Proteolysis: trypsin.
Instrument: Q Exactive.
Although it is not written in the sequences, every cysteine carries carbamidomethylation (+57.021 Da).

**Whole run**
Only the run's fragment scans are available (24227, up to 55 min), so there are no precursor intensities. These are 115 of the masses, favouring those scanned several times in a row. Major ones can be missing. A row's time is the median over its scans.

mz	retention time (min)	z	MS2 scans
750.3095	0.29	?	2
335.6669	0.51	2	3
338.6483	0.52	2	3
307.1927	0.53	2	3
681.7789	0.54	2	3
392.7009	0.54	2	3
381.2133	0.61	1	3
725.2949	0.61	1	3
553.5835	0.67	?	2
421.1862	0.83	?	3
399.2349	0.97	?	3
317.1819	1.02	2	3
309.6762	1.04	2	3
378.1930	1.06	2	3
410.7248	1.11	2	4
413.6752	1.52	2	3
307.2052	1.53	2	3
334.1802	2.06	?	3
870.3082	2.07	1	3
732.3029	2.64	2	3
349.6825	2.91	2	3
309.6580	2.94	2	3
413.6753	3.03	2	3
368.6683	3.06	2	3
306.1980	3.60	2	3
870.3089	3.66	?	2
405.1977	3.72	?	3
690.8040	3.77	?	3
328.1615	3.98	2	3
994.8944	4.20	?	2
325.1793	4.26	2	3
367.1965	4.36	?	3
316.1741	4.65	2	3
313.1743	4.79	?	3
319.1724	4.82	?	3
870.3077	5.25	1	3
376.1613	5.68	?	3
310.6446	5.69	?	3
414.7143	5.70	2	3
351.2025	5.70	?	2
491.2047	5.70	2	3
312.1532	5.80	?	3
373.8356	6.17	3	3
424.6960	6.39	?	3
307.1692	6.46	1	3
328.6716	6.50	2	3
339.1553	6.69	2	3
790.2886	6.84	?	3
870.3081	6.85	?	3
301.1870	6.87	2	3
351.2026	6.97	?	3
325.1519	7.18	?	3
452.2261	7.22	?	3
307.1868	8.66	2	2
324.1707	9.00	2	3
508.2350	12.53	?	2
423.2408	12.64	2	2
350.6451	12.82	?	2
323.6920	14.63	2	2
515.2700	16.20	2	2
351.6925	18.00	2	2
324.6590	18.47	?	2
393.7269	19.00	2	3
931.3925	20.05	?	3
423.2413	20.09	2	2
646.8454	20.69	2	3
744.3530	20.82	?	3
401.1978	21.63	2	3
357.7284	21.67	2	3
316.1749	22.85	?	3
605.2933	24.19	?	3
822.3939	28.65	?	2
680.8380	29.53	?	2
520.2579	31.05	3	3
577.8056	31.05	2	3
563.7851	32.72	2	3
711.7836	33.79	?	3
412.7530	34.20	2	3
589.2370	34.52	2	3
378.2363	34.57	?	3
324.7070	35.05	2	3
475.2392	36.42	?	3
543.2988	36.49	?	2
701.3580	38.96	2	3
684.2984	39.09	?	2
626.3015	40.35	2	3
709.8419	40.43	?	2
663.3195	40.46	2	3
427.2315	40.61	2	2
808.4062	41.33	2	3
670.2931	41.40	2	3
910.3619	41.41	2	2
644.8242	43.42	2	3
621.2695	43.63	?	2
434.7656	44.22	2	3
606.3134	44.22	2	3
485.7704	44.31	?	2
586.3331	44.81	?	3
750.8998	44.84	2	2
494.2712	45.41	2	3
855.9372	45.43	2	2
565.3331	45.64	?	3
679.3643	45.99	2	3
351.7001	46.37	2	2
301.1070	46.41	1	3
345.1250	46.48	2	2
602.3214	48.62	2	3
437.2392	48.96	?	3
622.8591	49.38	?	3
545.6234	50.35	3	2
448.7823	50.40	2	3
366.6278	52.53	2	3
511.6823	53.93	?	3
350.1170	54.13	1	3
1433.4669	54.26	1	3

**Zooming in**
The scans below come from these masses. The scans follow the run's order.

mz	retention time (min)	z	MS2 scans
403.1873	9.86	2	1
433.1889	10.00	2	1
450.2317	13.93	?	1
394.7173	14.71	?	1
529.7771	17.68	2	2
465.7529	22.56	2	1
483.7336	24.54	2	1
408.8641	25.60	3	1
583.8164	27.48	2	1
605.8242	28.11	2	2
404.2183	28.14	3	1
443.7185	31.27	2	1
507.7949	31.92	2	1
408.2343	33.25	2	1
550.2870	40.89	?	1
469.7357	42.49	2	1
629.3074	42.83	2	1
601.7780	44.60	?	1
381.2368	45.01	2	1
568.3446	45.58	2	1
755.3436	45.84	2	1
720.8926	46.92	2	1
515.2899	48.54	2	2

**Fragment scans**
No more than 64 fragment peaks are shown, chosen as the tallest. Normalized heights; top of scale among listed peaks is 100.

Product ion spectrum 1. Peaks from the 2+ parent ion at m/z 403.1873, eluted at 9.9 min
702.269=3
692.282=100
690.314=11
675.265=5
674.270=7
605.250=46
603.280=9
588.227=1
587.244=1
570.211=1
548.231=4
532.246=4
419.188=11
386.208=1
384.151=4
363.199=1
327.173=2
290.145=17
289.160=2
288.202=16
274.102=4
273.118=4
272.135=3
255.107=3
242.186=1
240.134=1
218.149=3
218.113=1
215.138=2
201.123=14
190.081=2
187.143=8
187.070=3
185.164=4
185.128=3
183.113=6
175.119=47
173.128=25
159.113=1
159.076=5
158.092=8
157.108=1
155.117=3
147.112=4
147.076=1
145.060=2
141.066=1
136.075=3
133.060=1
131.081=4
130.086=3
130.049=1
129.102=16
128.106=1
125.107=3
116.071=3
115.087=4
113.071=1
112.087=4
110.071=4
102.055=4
Explained peaks:
mz,ion
692.282,y(6)
175.119,y(1)
605.250,y(5)
173.128,a(2)
290.145,y(2)
201.123,b(2)
419.188,y(3)
158.092,y(1)-NH3
674.270,y(6)-H2O
183.113,b(2)-H2O
159.076,GE-CO internal
102.055,imm E
112.087,imm R-NH3
274.102,SGE internal
273.118,y(2)-NH3
548.231,y(4)
187.070,GE internal
272.135,y(2)-H2O
145.060,SG internal
240.134,b(3)-H2O
588.227,y(5)-NH3
157.108,y(1)-H2O
587.244,y(5)-H2O
Proposed peptide: ISGEEDR
Est. probability: 98%

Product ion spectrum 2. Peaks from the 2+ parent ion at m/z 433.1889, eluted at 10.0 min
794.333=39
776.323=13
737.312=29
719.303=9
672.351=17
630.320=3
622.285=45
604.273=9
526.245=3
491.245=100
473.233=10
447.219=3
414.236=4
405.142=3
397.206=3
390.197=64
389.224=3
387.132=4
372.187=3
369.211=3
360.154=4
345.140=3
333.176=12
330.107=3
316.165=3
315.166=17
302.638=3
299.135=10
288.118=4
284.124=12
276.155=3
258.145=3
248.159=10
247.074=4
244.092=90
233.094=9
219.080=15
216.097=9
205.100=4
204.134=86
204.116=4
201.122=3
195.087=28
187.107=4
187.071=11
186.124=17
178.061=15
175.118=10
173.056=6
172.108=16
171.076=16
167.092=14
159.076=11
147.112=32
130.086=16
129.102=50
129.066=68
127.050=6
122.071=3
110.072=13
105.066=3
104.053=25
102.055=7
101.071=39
Explained peaks:
mz,ion
491.245,y(5)
244.092,b(3)
204.134,y(2)
129.066,b(2)
390.197,y(4)
129.102,y(1)-H2O
622.285,y(6)
794.333,y(8)
101.071,a(2)
147.112,y(1)
737.312,y(7)
104.053,imm M
186.124,y(2)-H2O
315.166,y(3)-H2O
130.086,y(1)-NH3
219.080,DM-CO internal
776.323,y(8)-H2O
333.176,y(3)
159.076,TG internal
187.071,GE internal
473.233,y(5)-H2O
604.273,y(6)-H2O
216.097,a(3)
719.303,y(7)-H2O
233.094,MT internal
102.055,imm E
173.056,GD internal
288.118,TGE internal
187.107,y(2)-NH3
360.154,y(7)-H2O++
247.074,DM internal
205.100,MT-CO internal
372.187,y(4)-H2O
405.142,GDMT internal
345.140,TGEG internal
302.638,y(6)-H2O++
Proposed peptide: AGDMTGEGK
Est. probability: 99%

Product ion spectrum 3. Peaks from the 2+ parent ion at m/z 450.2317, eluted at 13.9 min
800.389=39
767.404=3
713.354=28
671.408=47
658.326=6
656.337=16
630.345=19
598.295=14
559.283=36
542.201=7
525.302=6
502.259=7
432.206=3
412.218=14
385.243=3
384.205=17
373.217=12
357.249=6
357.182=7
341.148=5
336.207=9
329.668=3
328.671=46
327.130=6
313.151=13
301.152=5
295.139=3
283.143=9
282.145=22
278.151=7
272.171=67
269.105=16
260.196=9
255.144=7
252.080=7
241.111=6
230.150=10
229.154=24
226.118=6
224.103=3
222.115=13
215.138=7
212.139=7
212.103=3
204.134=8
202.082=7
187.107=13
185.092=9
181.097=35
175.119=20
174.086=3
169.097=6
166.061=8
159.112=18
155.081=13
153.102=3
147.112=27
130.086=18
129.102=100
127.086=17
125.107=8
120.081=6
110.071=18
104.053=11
Explained peaks:
mz,ion
272.171,y(2)
328.671,y(6)++
800.389,y(8)
559.283,y(5)
713.354,y(7)
175.119,y(1)
159.112,a(2)
656.337,y(6)
187.107,b(2)
373.217,y(3)
357.182,y(7)++
255.144,y(2)-NH3
502.259,y(4)
226.118,b(3)-H2O
169.097,b(2)-H2O
212.103,GPG internal
Proposed peptide: VSGPGETPR
Est. probability: 99%

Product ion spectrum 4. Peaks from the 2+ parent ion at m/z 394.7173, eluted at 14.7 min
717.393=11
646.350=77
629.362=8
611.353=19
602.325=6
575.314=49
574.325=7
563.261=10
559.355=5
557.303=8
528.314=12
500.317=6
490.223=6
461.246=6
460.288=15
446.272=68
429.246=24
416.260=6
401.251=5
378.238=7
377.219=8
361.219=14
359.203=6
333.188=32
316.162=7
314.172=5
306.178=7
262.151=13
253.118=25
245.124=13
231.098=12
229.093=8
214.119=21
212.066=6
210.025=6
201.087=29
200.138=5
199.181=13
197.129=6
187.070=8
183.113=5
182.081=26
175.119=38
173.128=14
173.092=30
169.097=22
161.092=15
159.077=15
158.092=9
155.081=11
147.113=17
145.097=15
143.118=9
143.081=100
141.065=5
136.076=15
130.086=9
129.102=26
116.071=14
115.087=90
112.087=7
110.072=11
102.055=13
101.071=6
Explained peaks:
mz,ion
143.081,b(2)
115.087,a(2)
646.350,y(6)
446.272,y(4)
575.314,y(5)
175.119,y(1)
333.188,y(3)
173.092,AE-CO internal
201.087,AE internal
429.246,y(4)-NH3
214.119,b(3)
159.077,AS internal
262.151,y(2)
102.055,imm E
245.124,y(2)-NH3
717.393,y(7)
158.092,y(1)-NH3
557.303,y(5)-H2O
112.087,imm R-NH3
316.162,y(3)-NH3
314.172,AEL internal
141.065,AS-H2O internal
Proposed peptide: AAAELASR
Est. probability: 99%

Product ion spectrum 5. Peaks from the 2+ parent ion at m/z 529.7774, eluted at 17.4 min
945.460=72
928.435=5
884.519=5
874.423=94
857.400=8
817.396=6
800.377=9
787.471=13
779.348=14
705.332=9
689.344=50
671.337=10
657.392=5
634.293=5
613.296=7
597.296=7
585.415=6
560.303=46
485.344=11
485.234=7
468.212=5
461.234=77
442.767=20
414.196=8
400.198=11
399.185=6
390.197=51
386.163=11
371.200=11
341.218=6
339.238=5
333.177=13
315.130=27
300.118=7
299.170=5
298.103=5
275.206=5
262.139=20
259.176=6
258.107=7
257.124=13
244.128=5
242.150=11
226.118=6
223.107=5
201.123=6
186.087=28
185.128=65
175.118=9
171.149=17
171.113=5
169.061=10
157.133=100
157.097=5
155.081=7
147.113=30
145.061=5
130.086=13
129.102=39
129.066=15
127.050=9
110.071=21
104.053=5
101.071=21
Explained peaks:
mz,ion
157.133,a(2)
874.423,y(9)
461.234,y(5)
945.460,y(10)
185.128,b(2)
390.197,y(4)
689.344,y(7)
560.303,y(6)
129.102,y(1)-H2O
147.113,y(1)
186.087,GQ internal
315.130,GQE internal
101.071,imm Q
262.139,y(2)
129.066,AG internal
130.086,y(1)-NH3
333.177,y(3)
257.124,AGQ internal
386.163,AGQE internal
400.198,y(8)-H2O++
242.150,b(3)
671.337,y(7)-H2O
800.377,y(8)-NH3
857.400,y(9)-NH3
414.196,GQEV internal
258.107,QE internal
817.396,y(8)
928.435,y(10)-NH3
244.128,y(2)-H2O
299.170,VAGA internal
171.113,VA internal
Proposed peptide: IAGQEVAGADK
Est. probability: 99%

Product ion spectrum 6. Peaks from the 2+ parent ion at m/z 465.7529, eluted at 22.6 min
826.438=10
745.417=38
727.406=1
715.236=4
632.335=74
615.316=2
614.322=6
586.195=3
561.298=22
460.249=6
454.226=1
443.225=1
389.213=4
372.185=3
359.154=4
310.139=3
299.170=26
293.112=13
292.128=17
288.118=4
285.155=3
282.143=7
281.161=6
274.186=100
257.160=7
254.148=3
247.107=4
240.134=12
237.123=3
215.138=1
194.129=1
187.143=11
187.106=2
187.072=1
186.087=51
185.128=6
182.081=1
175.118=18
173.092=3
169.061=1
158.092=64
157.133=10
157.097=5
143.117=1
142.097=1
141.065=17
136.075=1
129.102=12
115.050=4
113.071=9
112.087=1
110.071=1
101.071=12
Explained peaks:
mz,ion
274.186,y(2)
632.335,y(6)
158.092,a(2)
186.087,b(2)
745.417,y(7)
299.170,b(3)
561.298,y(5)
175.118,y(1)
101.071,imm Q
157.133,LA-CO internal
282.143,b(3)-NH3
257.160,y(2)-NH3
185.128,LA internal
281.161,b(3)-H2O
614.322,y(6)-H2O
460.249,y(4)
359.154,ATAD internal
389.213,y(3)
288.118,TAD internal
173.092,AT internal
372.185,y(3)-NH3
112.087,imm R-NH3
443.225,y(4)-NH3
169.061,b(2)-NH3
727.406,y(7)-H2O
187.072,AD internal
454.226,b(5)-NH3
Proposed peptide: GQLATADVR
Est. probability: 99%

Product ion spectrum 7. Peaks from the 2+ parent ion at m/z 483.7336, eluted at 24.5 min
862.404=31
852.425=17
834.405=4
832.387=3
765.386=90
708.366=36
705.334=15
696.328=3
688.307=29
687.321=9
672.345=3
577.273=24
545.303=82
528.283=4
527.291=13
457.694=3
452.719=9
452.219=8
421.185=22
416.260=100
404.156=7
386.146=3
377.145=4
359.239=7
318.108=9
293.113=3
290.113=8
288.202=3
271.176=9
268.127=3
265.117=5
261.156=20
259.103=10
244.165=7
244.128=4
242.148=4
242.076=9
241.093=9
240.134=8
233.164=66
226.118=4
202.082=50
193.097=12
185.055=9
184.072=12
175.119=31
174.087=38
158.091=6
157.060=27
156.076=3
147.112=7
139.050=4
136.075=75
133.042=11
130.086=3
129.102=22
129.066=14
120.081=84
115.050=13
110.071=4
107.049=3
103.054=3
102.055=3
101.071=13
Explained peaks:
mz,ion
416.260,y(4)
765.386,y(7)
545.303,y(5)
136.075,imm Y
202.082,b(2)
174.087,a(2)
708.366,y(6)
175.119,y(1)
852.425,y(8)
129.066,GA internal
527.291,y(5)-H2O
101.071,GA-CO internal
184.072,b(2)-H2O
259.103,b(3)
242.076,b(3)-NH3
185.055,b(2)-NH3
271.176,y(2)-NH3
241.093,b(3)-H2O
359.239,y(3)
404.156,b(4)-H2O
158.091,y(1)-NH3
265.117,YE-CO internal
834.405,y(8)-H2O
242.148,GAL internal
102.055,imm E
293.113,YE internal
288.202,y(2)
Proposed peptide: NSGYEGALR
Est. probability: 99%

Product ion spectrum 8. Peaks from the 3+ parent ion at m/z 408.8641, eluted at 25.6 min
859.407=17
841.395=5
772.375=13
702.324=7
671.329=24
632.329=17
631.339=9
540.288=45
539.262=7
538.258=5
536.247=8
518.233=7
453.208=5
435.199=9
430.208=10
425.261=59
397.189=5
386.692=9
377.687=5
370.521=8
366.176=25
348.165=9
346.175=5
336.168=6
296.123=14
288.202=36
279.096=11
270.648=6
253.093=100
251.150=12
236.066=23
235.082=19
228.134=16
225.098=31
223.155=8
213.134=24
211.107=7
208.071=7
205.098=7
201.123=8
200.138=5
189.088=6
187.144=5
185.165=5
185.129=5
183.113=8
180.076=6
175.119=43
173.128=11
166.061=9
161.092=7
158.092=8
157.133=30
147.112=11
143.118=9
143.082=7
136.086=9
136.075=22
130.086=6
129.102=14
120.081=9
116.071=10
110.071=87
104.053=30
Explained peaks:
mz,ion
253.093,b(2)
110.071,imm H
425.261,y(3)
540.288,y(4)
175.119,y(1)
288.202,y(2)
225.098,a(2)
104.053,imm M
366.176,b(3)
671.329,y(5)
213.134,y(3)++
235.082,b(2)-H2O
859.407,y(7)
772.375,y(6)
251.150,HL internal
173.128,LS-CO internal
430.208,y(7)++
435.199,b(4)-H2O
386.692,y(6)++
348.165,b(3)-H2O
536.247,b(5)-H2O
370.521,y(9)+++
201.123,LS internal
183.113,LS-H2O internal
223.155,HL-CO internal
158.092,y(1)-NH3
161.092,ST-CO internal
270.648,y(4)++
336.168,y(5)++
189.088,ST internal
453.208,b(4)
841.395,y(7)-H2O
377.687,y(6)-H2O++
Proposed peptide: DHLSTMDHLR
Est. probability: 99%

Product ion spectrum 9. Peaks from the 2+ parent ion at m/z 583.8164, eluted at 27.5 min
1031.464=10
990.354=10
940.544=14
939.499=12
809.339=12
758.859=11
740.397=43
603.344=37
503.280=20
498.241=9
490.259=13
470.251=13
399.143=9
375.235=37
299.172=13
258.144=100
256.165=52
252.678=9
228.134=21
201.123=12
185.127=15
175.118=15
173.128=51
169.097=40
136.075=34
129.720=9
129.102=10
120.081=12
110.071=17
Explained peaks: nothing assigned
Proposed peptide: unassigned

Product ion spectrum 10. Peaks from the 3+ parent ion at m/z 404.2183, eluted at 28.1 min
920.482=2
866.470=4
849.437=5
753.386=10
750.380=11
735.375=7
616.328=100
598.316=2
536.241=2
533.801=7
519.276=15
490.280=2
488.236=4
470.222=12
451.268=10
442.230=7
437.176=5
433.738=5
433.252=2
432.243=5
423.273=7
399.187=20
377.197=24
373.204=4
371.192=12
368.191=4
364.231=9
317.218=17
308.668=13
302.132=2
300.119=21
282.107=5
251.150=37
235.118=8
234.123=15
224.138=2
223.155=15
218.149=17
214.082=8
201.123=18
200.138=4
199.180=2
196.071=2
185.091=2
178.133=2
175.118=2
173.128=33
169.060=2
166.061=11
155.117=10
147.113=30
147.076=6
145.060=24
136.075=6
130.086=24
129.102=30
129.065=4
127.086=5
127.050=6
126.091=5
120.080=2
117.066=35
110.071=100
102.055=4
Explained peaks:
mz,ion
110.071,imm H
616.328,y(6)
251.150,LH internal
117.066,a(2)
129.102,y(1)-H2O
147.113,y(1)
145.060,b(2)
377.197,y(7)++
130.086,y(1)-NH3
300.119,PSD internal
399.187,PSDV internal
201.123,y(2)-NH3
218.149,y(2)
317.218,y(3)
519.276,y(5)
223.155,LH-CO internal
308.668,y(6)++
470.222,PSDVA internal
753.386,y(7)
451.268,SLLH internal
364.231,LLH internal
235.118,HP internal
214.082,b(3)-H2O
735.375,y(7)-H2O
533.801,y(10)++
127.050,b(2)-H2O
432.243,y(4)
433.738,y(8)++
437.176,HPSD internal
282.107,PSD-H2O internal
849.437,y(8)-NH3
200.138,y(2)-H2O
368.191,y(7)-H2O++
866.470,y(8)
490.280,y(9)++
185.091,PS internal
598.316,y(6)-H2O
302.132,SDV internal
Proposed peptide: GSSLLHPSDVAK
Est. probability: 99%

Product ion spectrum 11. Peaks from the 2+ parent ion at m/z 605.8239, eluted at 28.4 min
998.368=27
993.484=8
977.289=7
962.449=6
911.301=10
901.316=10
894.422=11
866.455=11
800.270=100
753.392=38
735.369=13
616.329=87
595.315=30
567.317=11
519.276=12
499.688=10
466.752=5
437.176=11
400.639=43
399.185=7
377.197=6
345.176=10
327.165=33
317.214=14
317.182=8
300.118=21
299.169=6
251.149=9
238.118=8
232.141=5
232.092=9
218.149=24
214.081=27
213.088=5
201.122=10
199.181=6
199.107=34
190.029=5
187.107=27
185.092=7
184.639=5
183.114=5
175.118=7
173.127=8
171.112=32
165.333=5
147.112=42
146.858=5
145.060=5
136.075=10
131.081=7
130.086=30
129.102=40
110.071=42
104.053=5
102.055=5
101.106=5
Same neutral mass as scan 10, at another charge and at about the same time. Shared peaks include that scan's b(2), y(1), y(2), y(3), y(5), y(6), y(7) and y(7)++.
Explained peaks:
mz,ion
616.329,y(6)
147.112,y(1)
110.071,imm H
129.102,y(1)-H2O
753.392,y(7)
327.165,b(4)-H2O
171.112,VA internal
595.315,b(6)
130.086,y(1)-NH3
214.081,b(3)-H2O
218.149,y(2)
300.118,PSD internal
317.214,y(3)
735.369,y(7)-H2O
519.276,y(5)
894.422,b(9)
437.176,HPSD internal
345.176,b(4)
201.122,y(2)-NH3
232.092,b(3)
251.149,LH internal
317.182,a(4)
993.484,b(10)
185.092,PS internal
399.185,PSDV internal
377.197,y(7)++
145.060,b(2)
101.106,imm K
Proposed peptide: GSSLLHPSDVAK
Est. probability: 99%

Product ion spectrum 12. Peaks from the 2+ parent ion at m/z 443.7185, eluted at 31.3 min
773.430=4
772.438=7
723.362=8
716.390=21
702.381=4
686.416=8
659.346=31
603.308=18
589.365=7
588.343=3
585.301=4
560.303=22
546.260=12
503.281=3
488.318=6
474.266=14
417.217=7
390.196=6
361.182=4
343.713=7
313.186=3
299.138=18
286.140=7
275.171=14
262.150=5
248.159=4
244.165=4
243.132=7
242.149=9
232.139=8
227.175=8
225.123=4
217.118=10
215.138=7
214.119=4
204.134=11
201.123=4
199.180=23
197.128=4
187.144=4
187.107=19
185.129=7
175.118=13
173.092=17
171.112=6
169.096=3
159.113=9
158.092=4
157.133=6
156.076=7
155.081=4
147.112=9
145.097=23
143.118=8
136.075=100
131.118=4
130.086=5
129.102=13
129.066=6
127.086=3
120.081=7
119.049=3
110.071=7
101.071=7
Explained peaks:
mz,ion
136.075,imm Y
560.303,y(6)
187.107,y(2)-NH3
299.138,a(2)
275.171,y(3)
129.102,y(1)-H2O
204.134,y(2)
147.112,y(1)
723.362,y(7)
286.140,GID internal
390.196,y(4)
130.086,y(1)-NH3
503.281,y(5)
Proposed peptide: YYGIDAGK
Est. probability: 99%

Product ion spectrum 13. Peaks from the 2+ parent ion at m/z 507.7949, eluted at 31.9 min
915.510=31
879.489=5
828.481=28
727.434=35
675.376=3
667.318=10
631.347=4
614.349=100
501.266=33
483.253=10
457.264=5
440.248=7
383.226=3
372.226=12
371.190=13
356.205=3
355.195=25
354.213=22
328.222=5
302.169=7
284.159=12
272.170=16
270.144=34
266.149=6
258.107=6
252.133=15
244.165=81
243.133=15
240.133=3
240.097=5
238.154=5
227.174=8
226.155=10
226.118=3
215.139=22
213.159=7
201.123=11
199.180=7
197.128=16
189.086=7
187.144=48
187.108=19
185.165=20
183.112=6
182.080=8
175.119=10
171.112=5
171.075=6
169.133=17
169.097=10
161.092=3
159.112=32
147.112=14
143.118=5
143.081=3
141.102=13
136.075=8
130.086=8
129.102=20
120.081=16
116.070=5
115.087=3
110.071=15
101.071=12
Explained peaks:
mz,ion
614.349,y(5)
244.165,y(2)
187.144,TI-CO internal
727.434,y(6)
270.144,b(3)-H2O
501.266,y(4)
159.112,a(2)
915.510,y(8)
828.481,y(7)
355.195,y(3)-NH3
215.139,TI internal
354.213,y(3)-H2O
129.102,y(1)-H2O
187.108,b(2)
197.128,TI-H2O internal
243.133,LE internal
147.112,y(1)
371.190,LEQ internal
284.159,STI-H2O internal
372.226,y(3)
101.071,imm Q
483.253,y(4)-H2O
169.097,b(2)-H2O
226.155,y(2)-H2O
130.086,y(1)-NH3
227.174,IL internal
199.180,IL-CO internal
302.169,STI internal
189.086,ST internal
258.107,EQ internal
171.075,ST-H2O internal
457.264,TILE internal
328.222,TIL internal
240.097,EQ-H2O internal
226.118,QP internal
383.226,b(4)-H2O
161.092,ST-CO internal
Proposed peptide: VSTILEQPK
Est. probability: 99%

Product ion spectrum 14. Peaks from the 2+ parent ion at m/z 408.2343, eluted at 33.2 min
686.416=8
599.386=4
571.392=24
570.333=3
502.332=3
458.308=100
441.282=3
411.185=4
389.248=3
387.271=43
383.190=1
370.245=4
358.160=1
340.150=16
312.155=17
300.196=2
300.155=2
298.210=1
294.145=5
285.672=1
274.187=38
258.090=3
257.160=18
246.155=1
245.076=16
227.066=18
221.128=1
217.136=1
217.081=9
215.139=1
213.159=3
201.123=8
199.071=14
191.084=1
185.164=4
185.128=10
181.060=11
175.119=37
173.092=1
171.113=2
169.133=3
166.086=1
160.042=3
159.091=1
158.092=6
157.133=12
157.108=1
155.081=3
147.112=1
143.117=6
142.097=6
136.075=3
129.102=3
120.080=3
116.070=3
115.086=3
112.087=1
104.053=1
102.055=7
Explained peaks:
mz,ion
458.308,y(4)
387.271,y(3)
274.187,y(2)
175.119,y(1)
571.392,y(5)
257.160,y(2)-NH3
227.066,b(2)-H2O
245.076,b(2)
340.150,b(3)-H2O
157.133,IA-CO internal
185.128,IA internal
217.081,a(2)
686.416,y(6)
102.055,a(1)
158.092,y(1)-NH3
411.185,b(4)-H2O
370.245,y(3)-NH3
185.164,IV-CO internal
441.282,y(4)-NH3
213.159,IV internal
300.155,DIA internal
358.160,b(3)
298.210,IAI internal
112.087,imm R-NH3
157.108,y(1)-H2O
Proposed peptide: EDIAIVR
Est. probability: 99%

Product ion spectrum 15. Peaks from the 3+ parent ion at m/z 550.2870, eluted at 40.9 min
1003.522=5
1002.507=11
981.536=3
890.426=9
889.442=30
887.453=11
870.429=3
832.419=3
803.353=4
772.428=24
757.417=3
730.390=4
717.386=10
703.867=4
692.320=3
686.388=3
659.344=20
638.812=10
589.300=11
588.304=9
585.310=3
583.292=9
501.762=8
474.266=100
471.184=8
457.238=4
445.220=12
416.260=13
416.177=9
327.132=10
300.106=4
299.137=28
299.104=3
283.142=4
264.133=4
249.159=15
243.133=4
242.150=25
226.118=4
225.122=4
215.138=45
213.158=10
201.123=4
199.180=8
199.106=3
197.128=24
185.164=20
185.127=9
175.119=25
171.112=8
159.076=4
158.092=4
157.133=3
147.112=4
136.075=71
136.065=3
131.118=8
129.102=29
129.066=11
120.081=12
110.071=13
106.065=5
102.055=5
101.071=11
Explained peaks:
mz,ion
474.266,y(4)
136.075,imm Y
215.138,a(2)
889.442,y(8)
175.119,y(1)
242.150,IQ internal
445.220,y(8)++
101.071,imm Q
589.300,y(5)
1002.507,y(9)
717.386,y(6)
638.812,y(11)-NH3++
588.304,b(10)++
416.177,GDKD internal
583.292,y(10)++
501.762,y(9)++
171.112,IG internal
102.055,a(1)
225.122,b(2)-H2O
457.238,y(4)-NH3
243.133,b(2)
158.092,y(1)-NH3
703.867,y(12)++
832.419,y(7)
199.106,PT internal
Proposed peptide: EIIQYIGDKDPTTR
Est. probability: 99%

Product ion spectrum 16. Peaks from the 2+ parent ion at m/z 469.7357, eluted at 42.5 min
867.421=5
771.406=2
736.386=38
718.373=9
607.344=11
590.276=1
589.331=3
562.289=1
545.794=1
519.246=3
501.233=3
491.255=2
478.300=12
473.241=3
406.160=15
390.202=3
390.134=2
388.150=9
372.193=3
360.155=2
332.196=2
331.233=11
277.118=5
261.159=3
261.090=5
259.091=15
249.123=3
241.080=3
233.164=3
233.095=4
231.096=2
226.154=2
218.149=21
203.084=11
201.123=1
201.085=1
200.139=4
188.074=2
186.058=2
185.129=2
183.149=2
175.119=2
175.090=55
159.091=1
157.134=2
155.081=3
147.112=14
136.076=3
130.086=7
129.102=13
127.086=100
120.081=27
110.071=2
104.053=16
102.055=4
Explained peaks:
mz,ion
175.090,a(2)
736.386,y(6)
120.081,imm F
218.149,y(2)
104.053,imm M
259.091,EE internal
406.160,EEF internal
147.112,y(1)
129.102,y(1)-H2O
478.300,y(4)
331.233,y(3)
607.344,y(5)
203.084,b(2)
388.150,EEF-H2O internal
718.373,y(6)-H2O
130.086,y(1)-NH3
867.421,y(7)
277.118,EF internal
261.090,ME internal
102.055,imm E
233.095,ME-CO internal
200.139,y(2)-H2O
241.080,EE-H2O internal
589.331,y(5)-H2O
519.246,EEFL internal
233.164,FL-CO internal
372.193,EFL-H2O internal
390.202,EFL internal
261.159,FL internal
249.123,EF-CO internal
157.134,LA-CO internal
332.196,FLA internal
185.129,LA internal
390.134,MEE internal
231.096,EE-CO internal
201.123,y(2)-NH3
Proposed peptide: AMEEFLAK
Est. probability: 99%

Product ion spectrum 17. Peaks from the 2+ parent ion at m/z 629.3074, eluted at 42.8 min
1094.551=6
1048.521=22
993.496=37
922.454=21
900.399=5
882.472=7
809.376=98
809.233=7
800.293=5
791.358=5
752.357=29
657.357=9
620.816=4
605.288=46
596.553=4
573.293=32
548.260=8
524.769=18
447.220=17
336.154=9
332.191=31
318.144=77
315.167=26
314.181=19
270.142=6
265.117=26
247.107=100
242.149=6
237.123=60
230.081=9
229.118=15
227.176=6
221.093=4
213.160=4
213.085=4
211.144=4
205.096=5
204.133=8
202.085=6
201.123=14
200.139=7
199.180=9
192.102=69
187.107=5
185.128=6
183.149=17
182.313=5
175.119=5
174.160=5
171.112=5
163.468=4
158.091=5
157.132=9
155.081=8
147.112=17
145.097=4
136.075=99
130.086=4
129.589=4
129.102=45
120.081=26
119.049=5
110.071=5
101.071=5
Explained peaks:
mz,ion
247.107,b(2)-H2O
136.075,imm Y
809.376,y(8)
318.144,b(3)-H2O
237.123,a(2)
605.288,y(6)
129.102,y(1)-H2O
993.496,y(10)
332.191,y(3)
752.357,y(7)
120.081,imm F
315.167,y(3)-NH3
265.117,b(2)
922.454,y(9)
314.181,y(3)-H2O
147.112,y(1)
447.220,y(4)
336.154,b(3)
157.132,AL-CO internal
548.260,y(5)
204.133,y(2)
1094.551,y(11)
185.128,AL internal
242.149,ALG internal
791.358,y(8)-H2O
205.096,GF internal
171.112,LG internal
187.107,y(2)-NH3
101.071,imm Q
130.086,y(1)-NH3
Proposed peptide: YTALGFGTDQGK
Est. probability: 99%

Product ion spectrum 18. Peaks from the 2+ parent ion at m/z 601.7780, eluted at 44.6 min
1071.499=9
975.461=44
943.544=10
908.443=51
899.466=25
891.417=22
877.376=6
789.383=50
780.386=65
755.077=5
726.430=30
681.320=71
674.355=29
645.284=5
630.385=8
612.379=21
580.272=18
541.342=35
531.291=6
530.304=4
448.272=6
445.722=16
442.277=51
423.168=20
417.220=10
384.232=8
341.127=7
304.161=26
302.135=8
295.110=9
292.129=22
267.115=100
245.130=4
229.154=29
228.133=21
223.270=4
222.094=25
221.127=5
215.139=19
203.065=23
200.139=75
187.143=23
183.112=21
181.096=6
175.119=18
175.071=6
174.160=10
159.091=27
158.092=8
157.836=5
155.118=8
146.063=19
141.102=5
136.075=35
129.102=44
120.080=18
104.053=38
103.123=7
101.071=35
Explained peaks:
mz,ion
267.115,a(2)
681.320,y(5)
780.386,y(6)
908.443,y(7)
104.053,imm M
136.075,imm Y
101.071,imm Q
304.161,y(2)
891.417,y(7)-NH3
423.168,b(3)
175.119,y(1)
120.080,imm F
580.272,y(4)
445.722,y(7)-H2O++
295.110,b(2)
1071.499,y(8)
158.092,y(1)-NH3
Proposed peptide: MYQVTFEER
Est. probability: 99%

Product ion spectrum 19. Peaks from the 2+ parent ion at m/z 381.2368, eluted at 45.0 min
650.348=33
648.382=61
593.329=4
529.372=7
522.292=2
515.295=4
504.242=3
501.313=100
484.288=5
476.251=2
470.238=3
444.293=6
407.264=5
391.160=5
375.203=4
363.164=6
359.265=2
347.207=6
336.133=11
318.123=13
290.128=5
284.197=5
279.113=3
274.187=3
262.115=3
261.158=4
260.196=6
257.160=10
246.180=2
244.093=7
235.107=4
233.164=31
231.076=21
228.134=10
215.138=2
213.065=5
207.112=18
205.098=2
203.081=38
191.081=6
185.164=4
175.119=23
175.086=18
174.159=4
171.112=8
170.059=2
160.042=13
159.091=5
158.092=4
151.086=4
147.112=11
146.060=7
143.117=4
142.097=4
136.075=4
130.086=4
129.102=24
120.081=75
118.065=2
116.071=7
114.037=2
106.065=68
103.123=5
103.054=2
Explained peaks:
mz,ion
501.313,y(5)
120.081,imm F
648.382,y(6)
233.164,a(2)
175.119,y(1)
257.160,y(2)-NH3
228.134,GAV internal
171.112,AV internal
444.293,y(4)
484.288,y(5)-NH3
375.203,FGAV internal
143.117,AV-CO internal
158.092,y(1)-NH3
261.158,b(2)
274.187,y(2)
205.098,FG internal
Proposed peptide: LFGAVVR
Est. probability: 95%

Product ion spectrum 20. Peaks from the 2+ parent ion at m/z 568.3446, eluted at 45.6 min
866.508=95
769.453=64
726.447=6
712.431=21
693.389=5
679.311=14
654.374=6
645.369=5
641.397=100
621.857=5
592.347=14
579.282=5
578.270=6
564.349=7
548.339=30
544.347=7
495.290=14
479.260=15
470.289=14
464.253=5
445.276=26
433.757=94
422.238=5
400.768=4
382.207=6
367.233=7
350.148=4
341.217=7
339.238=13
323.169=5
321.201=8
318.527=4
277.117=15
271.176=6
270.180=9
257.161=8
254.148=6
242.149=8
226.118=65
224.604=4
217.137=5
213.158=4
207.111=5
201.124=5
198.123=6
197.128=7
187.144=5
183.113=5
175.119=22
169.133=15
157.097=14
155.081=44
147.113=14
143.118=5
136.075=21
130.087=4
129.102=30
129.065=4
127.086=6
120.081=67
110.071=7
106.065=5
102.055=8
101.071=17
Explained peaks:
mz,ion
641.397,y(6)
866.508,y(9)
433.757,y(9)++
226.118,PGA internal
769.453,y(8)
155.081,PG internal
129.102,a(2)
445.276,y(4)
712.431,y(7)
101.071,imm Q
479.260,PGAPVG internal
169.133,PV-CO internal
147.113,y(1)
157.097,b(2)
495.290,b(6)
592.347,b(7)
339.238,a(4)
270.180,b(3)
321.201,y(6)++
242.149,LQ internal
257.161,y(2)-H2O
564.349,a(7)
544.347,y(5)
197.128,PV internal
367.233,b(4)
254.148,PVG internal
127.086,PG-CO internal
422.238,PGAPV internal
323.169,PGAP internal
129.065,GA internal
130.087,y(1)-NH3
Proposed peptide: VGIPGAPVGLQK
Est. probability: 99%

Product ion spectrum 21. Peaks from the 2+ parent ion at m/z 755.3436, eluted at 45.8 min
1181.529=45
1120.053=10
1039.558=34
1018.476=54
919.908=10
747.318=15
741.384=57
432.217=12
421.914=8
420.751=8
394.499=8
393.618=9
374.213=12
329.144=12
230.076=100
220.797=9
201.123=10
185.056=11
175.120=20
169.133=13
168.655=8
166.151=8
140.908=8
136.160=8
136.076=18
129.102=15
Explained peaks:
mz,ion
230.076,b(2)
1018.476,y(9)
1181.529,y(10)
175.120,y(1)
136.076,imm Y
747.318,y(6)
374.213,y(3)
329.144,b(3)
Proposed peptide: DNVYGTLEEDAQR
Est. probability: 99%

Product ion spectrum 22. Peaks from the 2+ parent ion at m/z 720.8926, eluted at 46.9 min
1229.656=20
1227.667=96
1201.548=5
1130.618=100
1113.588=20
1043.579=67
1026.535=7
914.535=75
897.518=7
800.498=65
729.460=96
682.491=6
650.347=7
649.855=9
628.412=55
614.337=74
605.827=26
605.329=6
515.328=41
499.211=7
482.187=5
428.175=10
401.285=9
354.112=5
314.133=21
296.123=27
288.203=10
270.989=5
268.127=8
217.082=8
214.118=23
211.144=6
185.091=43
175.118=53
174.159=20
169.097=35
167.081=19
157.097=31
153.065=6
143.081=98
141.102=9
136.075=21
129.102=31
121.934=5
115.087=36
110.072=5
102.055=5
Explained peaks:
mz,ion
1130.618,y(10)
143.081,b(2)
729.460,y(6)
1227.667,y(11)
914.535,y(8)
614.337,y(11)++
1043.579,y(9)
800.498,y(7)
628.412,y(5)
175.118,y(1)
185.091,PS internal
515.328,y(4)
115.087,a(2)
169.097,AP internal
157.097,PS-CO internal
296.123,PSE-H2O internal
605.827,y(11)-NH3++
214.118,b(3)
314.133,PSE internal
1113.588,y(10)-NH3
167.081,PS-H2O internal
428.175,PSEN internal
288.203,y(2)
141.102,AP-CO internal
401.285,y(3)
649.855,y(12)++
217.082,SE internal
499.211,PSENA internal
897.518,y(8)-NH3
605.329,y(11)-H2O++
102.055,imm E
Proposed peptide: AAAPSENATINLIR
Est. probability: 99%

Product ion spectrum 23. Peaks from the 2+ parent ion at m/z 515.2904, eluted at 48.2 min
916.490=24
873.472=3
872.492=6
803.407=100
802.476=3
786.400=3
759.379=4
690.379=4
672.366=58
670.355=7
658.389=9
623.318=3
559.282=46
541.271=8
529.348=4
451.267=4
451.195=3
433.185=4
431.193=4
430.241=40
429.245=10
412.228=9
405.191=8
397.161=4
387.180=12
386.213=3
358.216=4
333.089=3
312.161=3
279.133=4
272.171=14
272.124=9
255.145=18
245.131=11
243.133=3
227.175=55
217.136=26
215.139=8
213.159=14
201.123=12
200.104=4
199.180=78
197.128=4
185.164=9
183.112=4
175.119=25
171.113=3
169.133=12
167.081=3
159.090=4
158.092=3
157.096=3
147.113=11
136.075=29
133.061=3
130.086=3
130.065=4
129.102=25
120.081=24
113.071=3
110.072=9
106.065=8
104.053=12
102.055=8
Explained peaks:
mz,ion
803.407,y(7)
199.180,a(2)
672.366,y(6)
227.175,b(2)
559.282,y(5)
430.241,y(4)
217.136,LM-CO internal
175.119,y(1)
916.490,y(8)
255.145,y(2)-NH3
272.171,y(2)
104.053,imm M
245.131,LM internal
412.228,y(4)-H2O
215.139,LE-CO internal
102.055,imm E
541.271,y(5)-H2O
431.193,MLEG internal
358.216,b(3)
158.092,y(1)-NH3
243.133,LE internal
Proposed peptide: ILMLEGTPR
Est. probability: 99%

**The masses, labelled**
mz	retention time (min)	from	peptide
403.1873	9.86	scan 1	ISGEEDR
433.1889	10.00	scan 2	AGDMTGEGK
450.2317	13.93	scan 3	VSGPGETPR
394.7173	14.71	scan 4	AAAELASR
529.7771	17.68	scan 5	IAGQEVAGADK
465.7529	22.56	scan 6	GQLATADVR
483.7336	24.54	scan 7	NSGYEGALR
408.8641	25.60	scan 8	DHLSTMDHLR
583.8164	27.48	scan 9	not assigned
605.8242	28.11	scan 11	GSSLLHPSDVAK
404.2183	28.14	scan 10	GSSLLHPSDVAK
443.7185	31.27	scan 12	YYGIDAGK
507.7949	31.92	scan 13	VSTILEQPK
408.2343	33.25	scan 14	EDIAIVR
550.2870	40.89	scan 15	EIIQYIGDKDPTTR
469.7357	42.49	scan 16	AMEEFLAK
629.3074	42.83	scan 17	YTALGFGTDQGK
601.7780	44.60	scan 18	MYQVTFEER
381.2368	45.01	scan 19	LFGAVVR
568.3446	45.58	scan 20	VGIPGAPVGLQK
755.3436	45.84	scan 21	DNVYGTLEEDAQR
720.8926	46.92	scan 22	AAAPSENATINLIR
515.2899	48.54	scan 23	ILMLEGTPR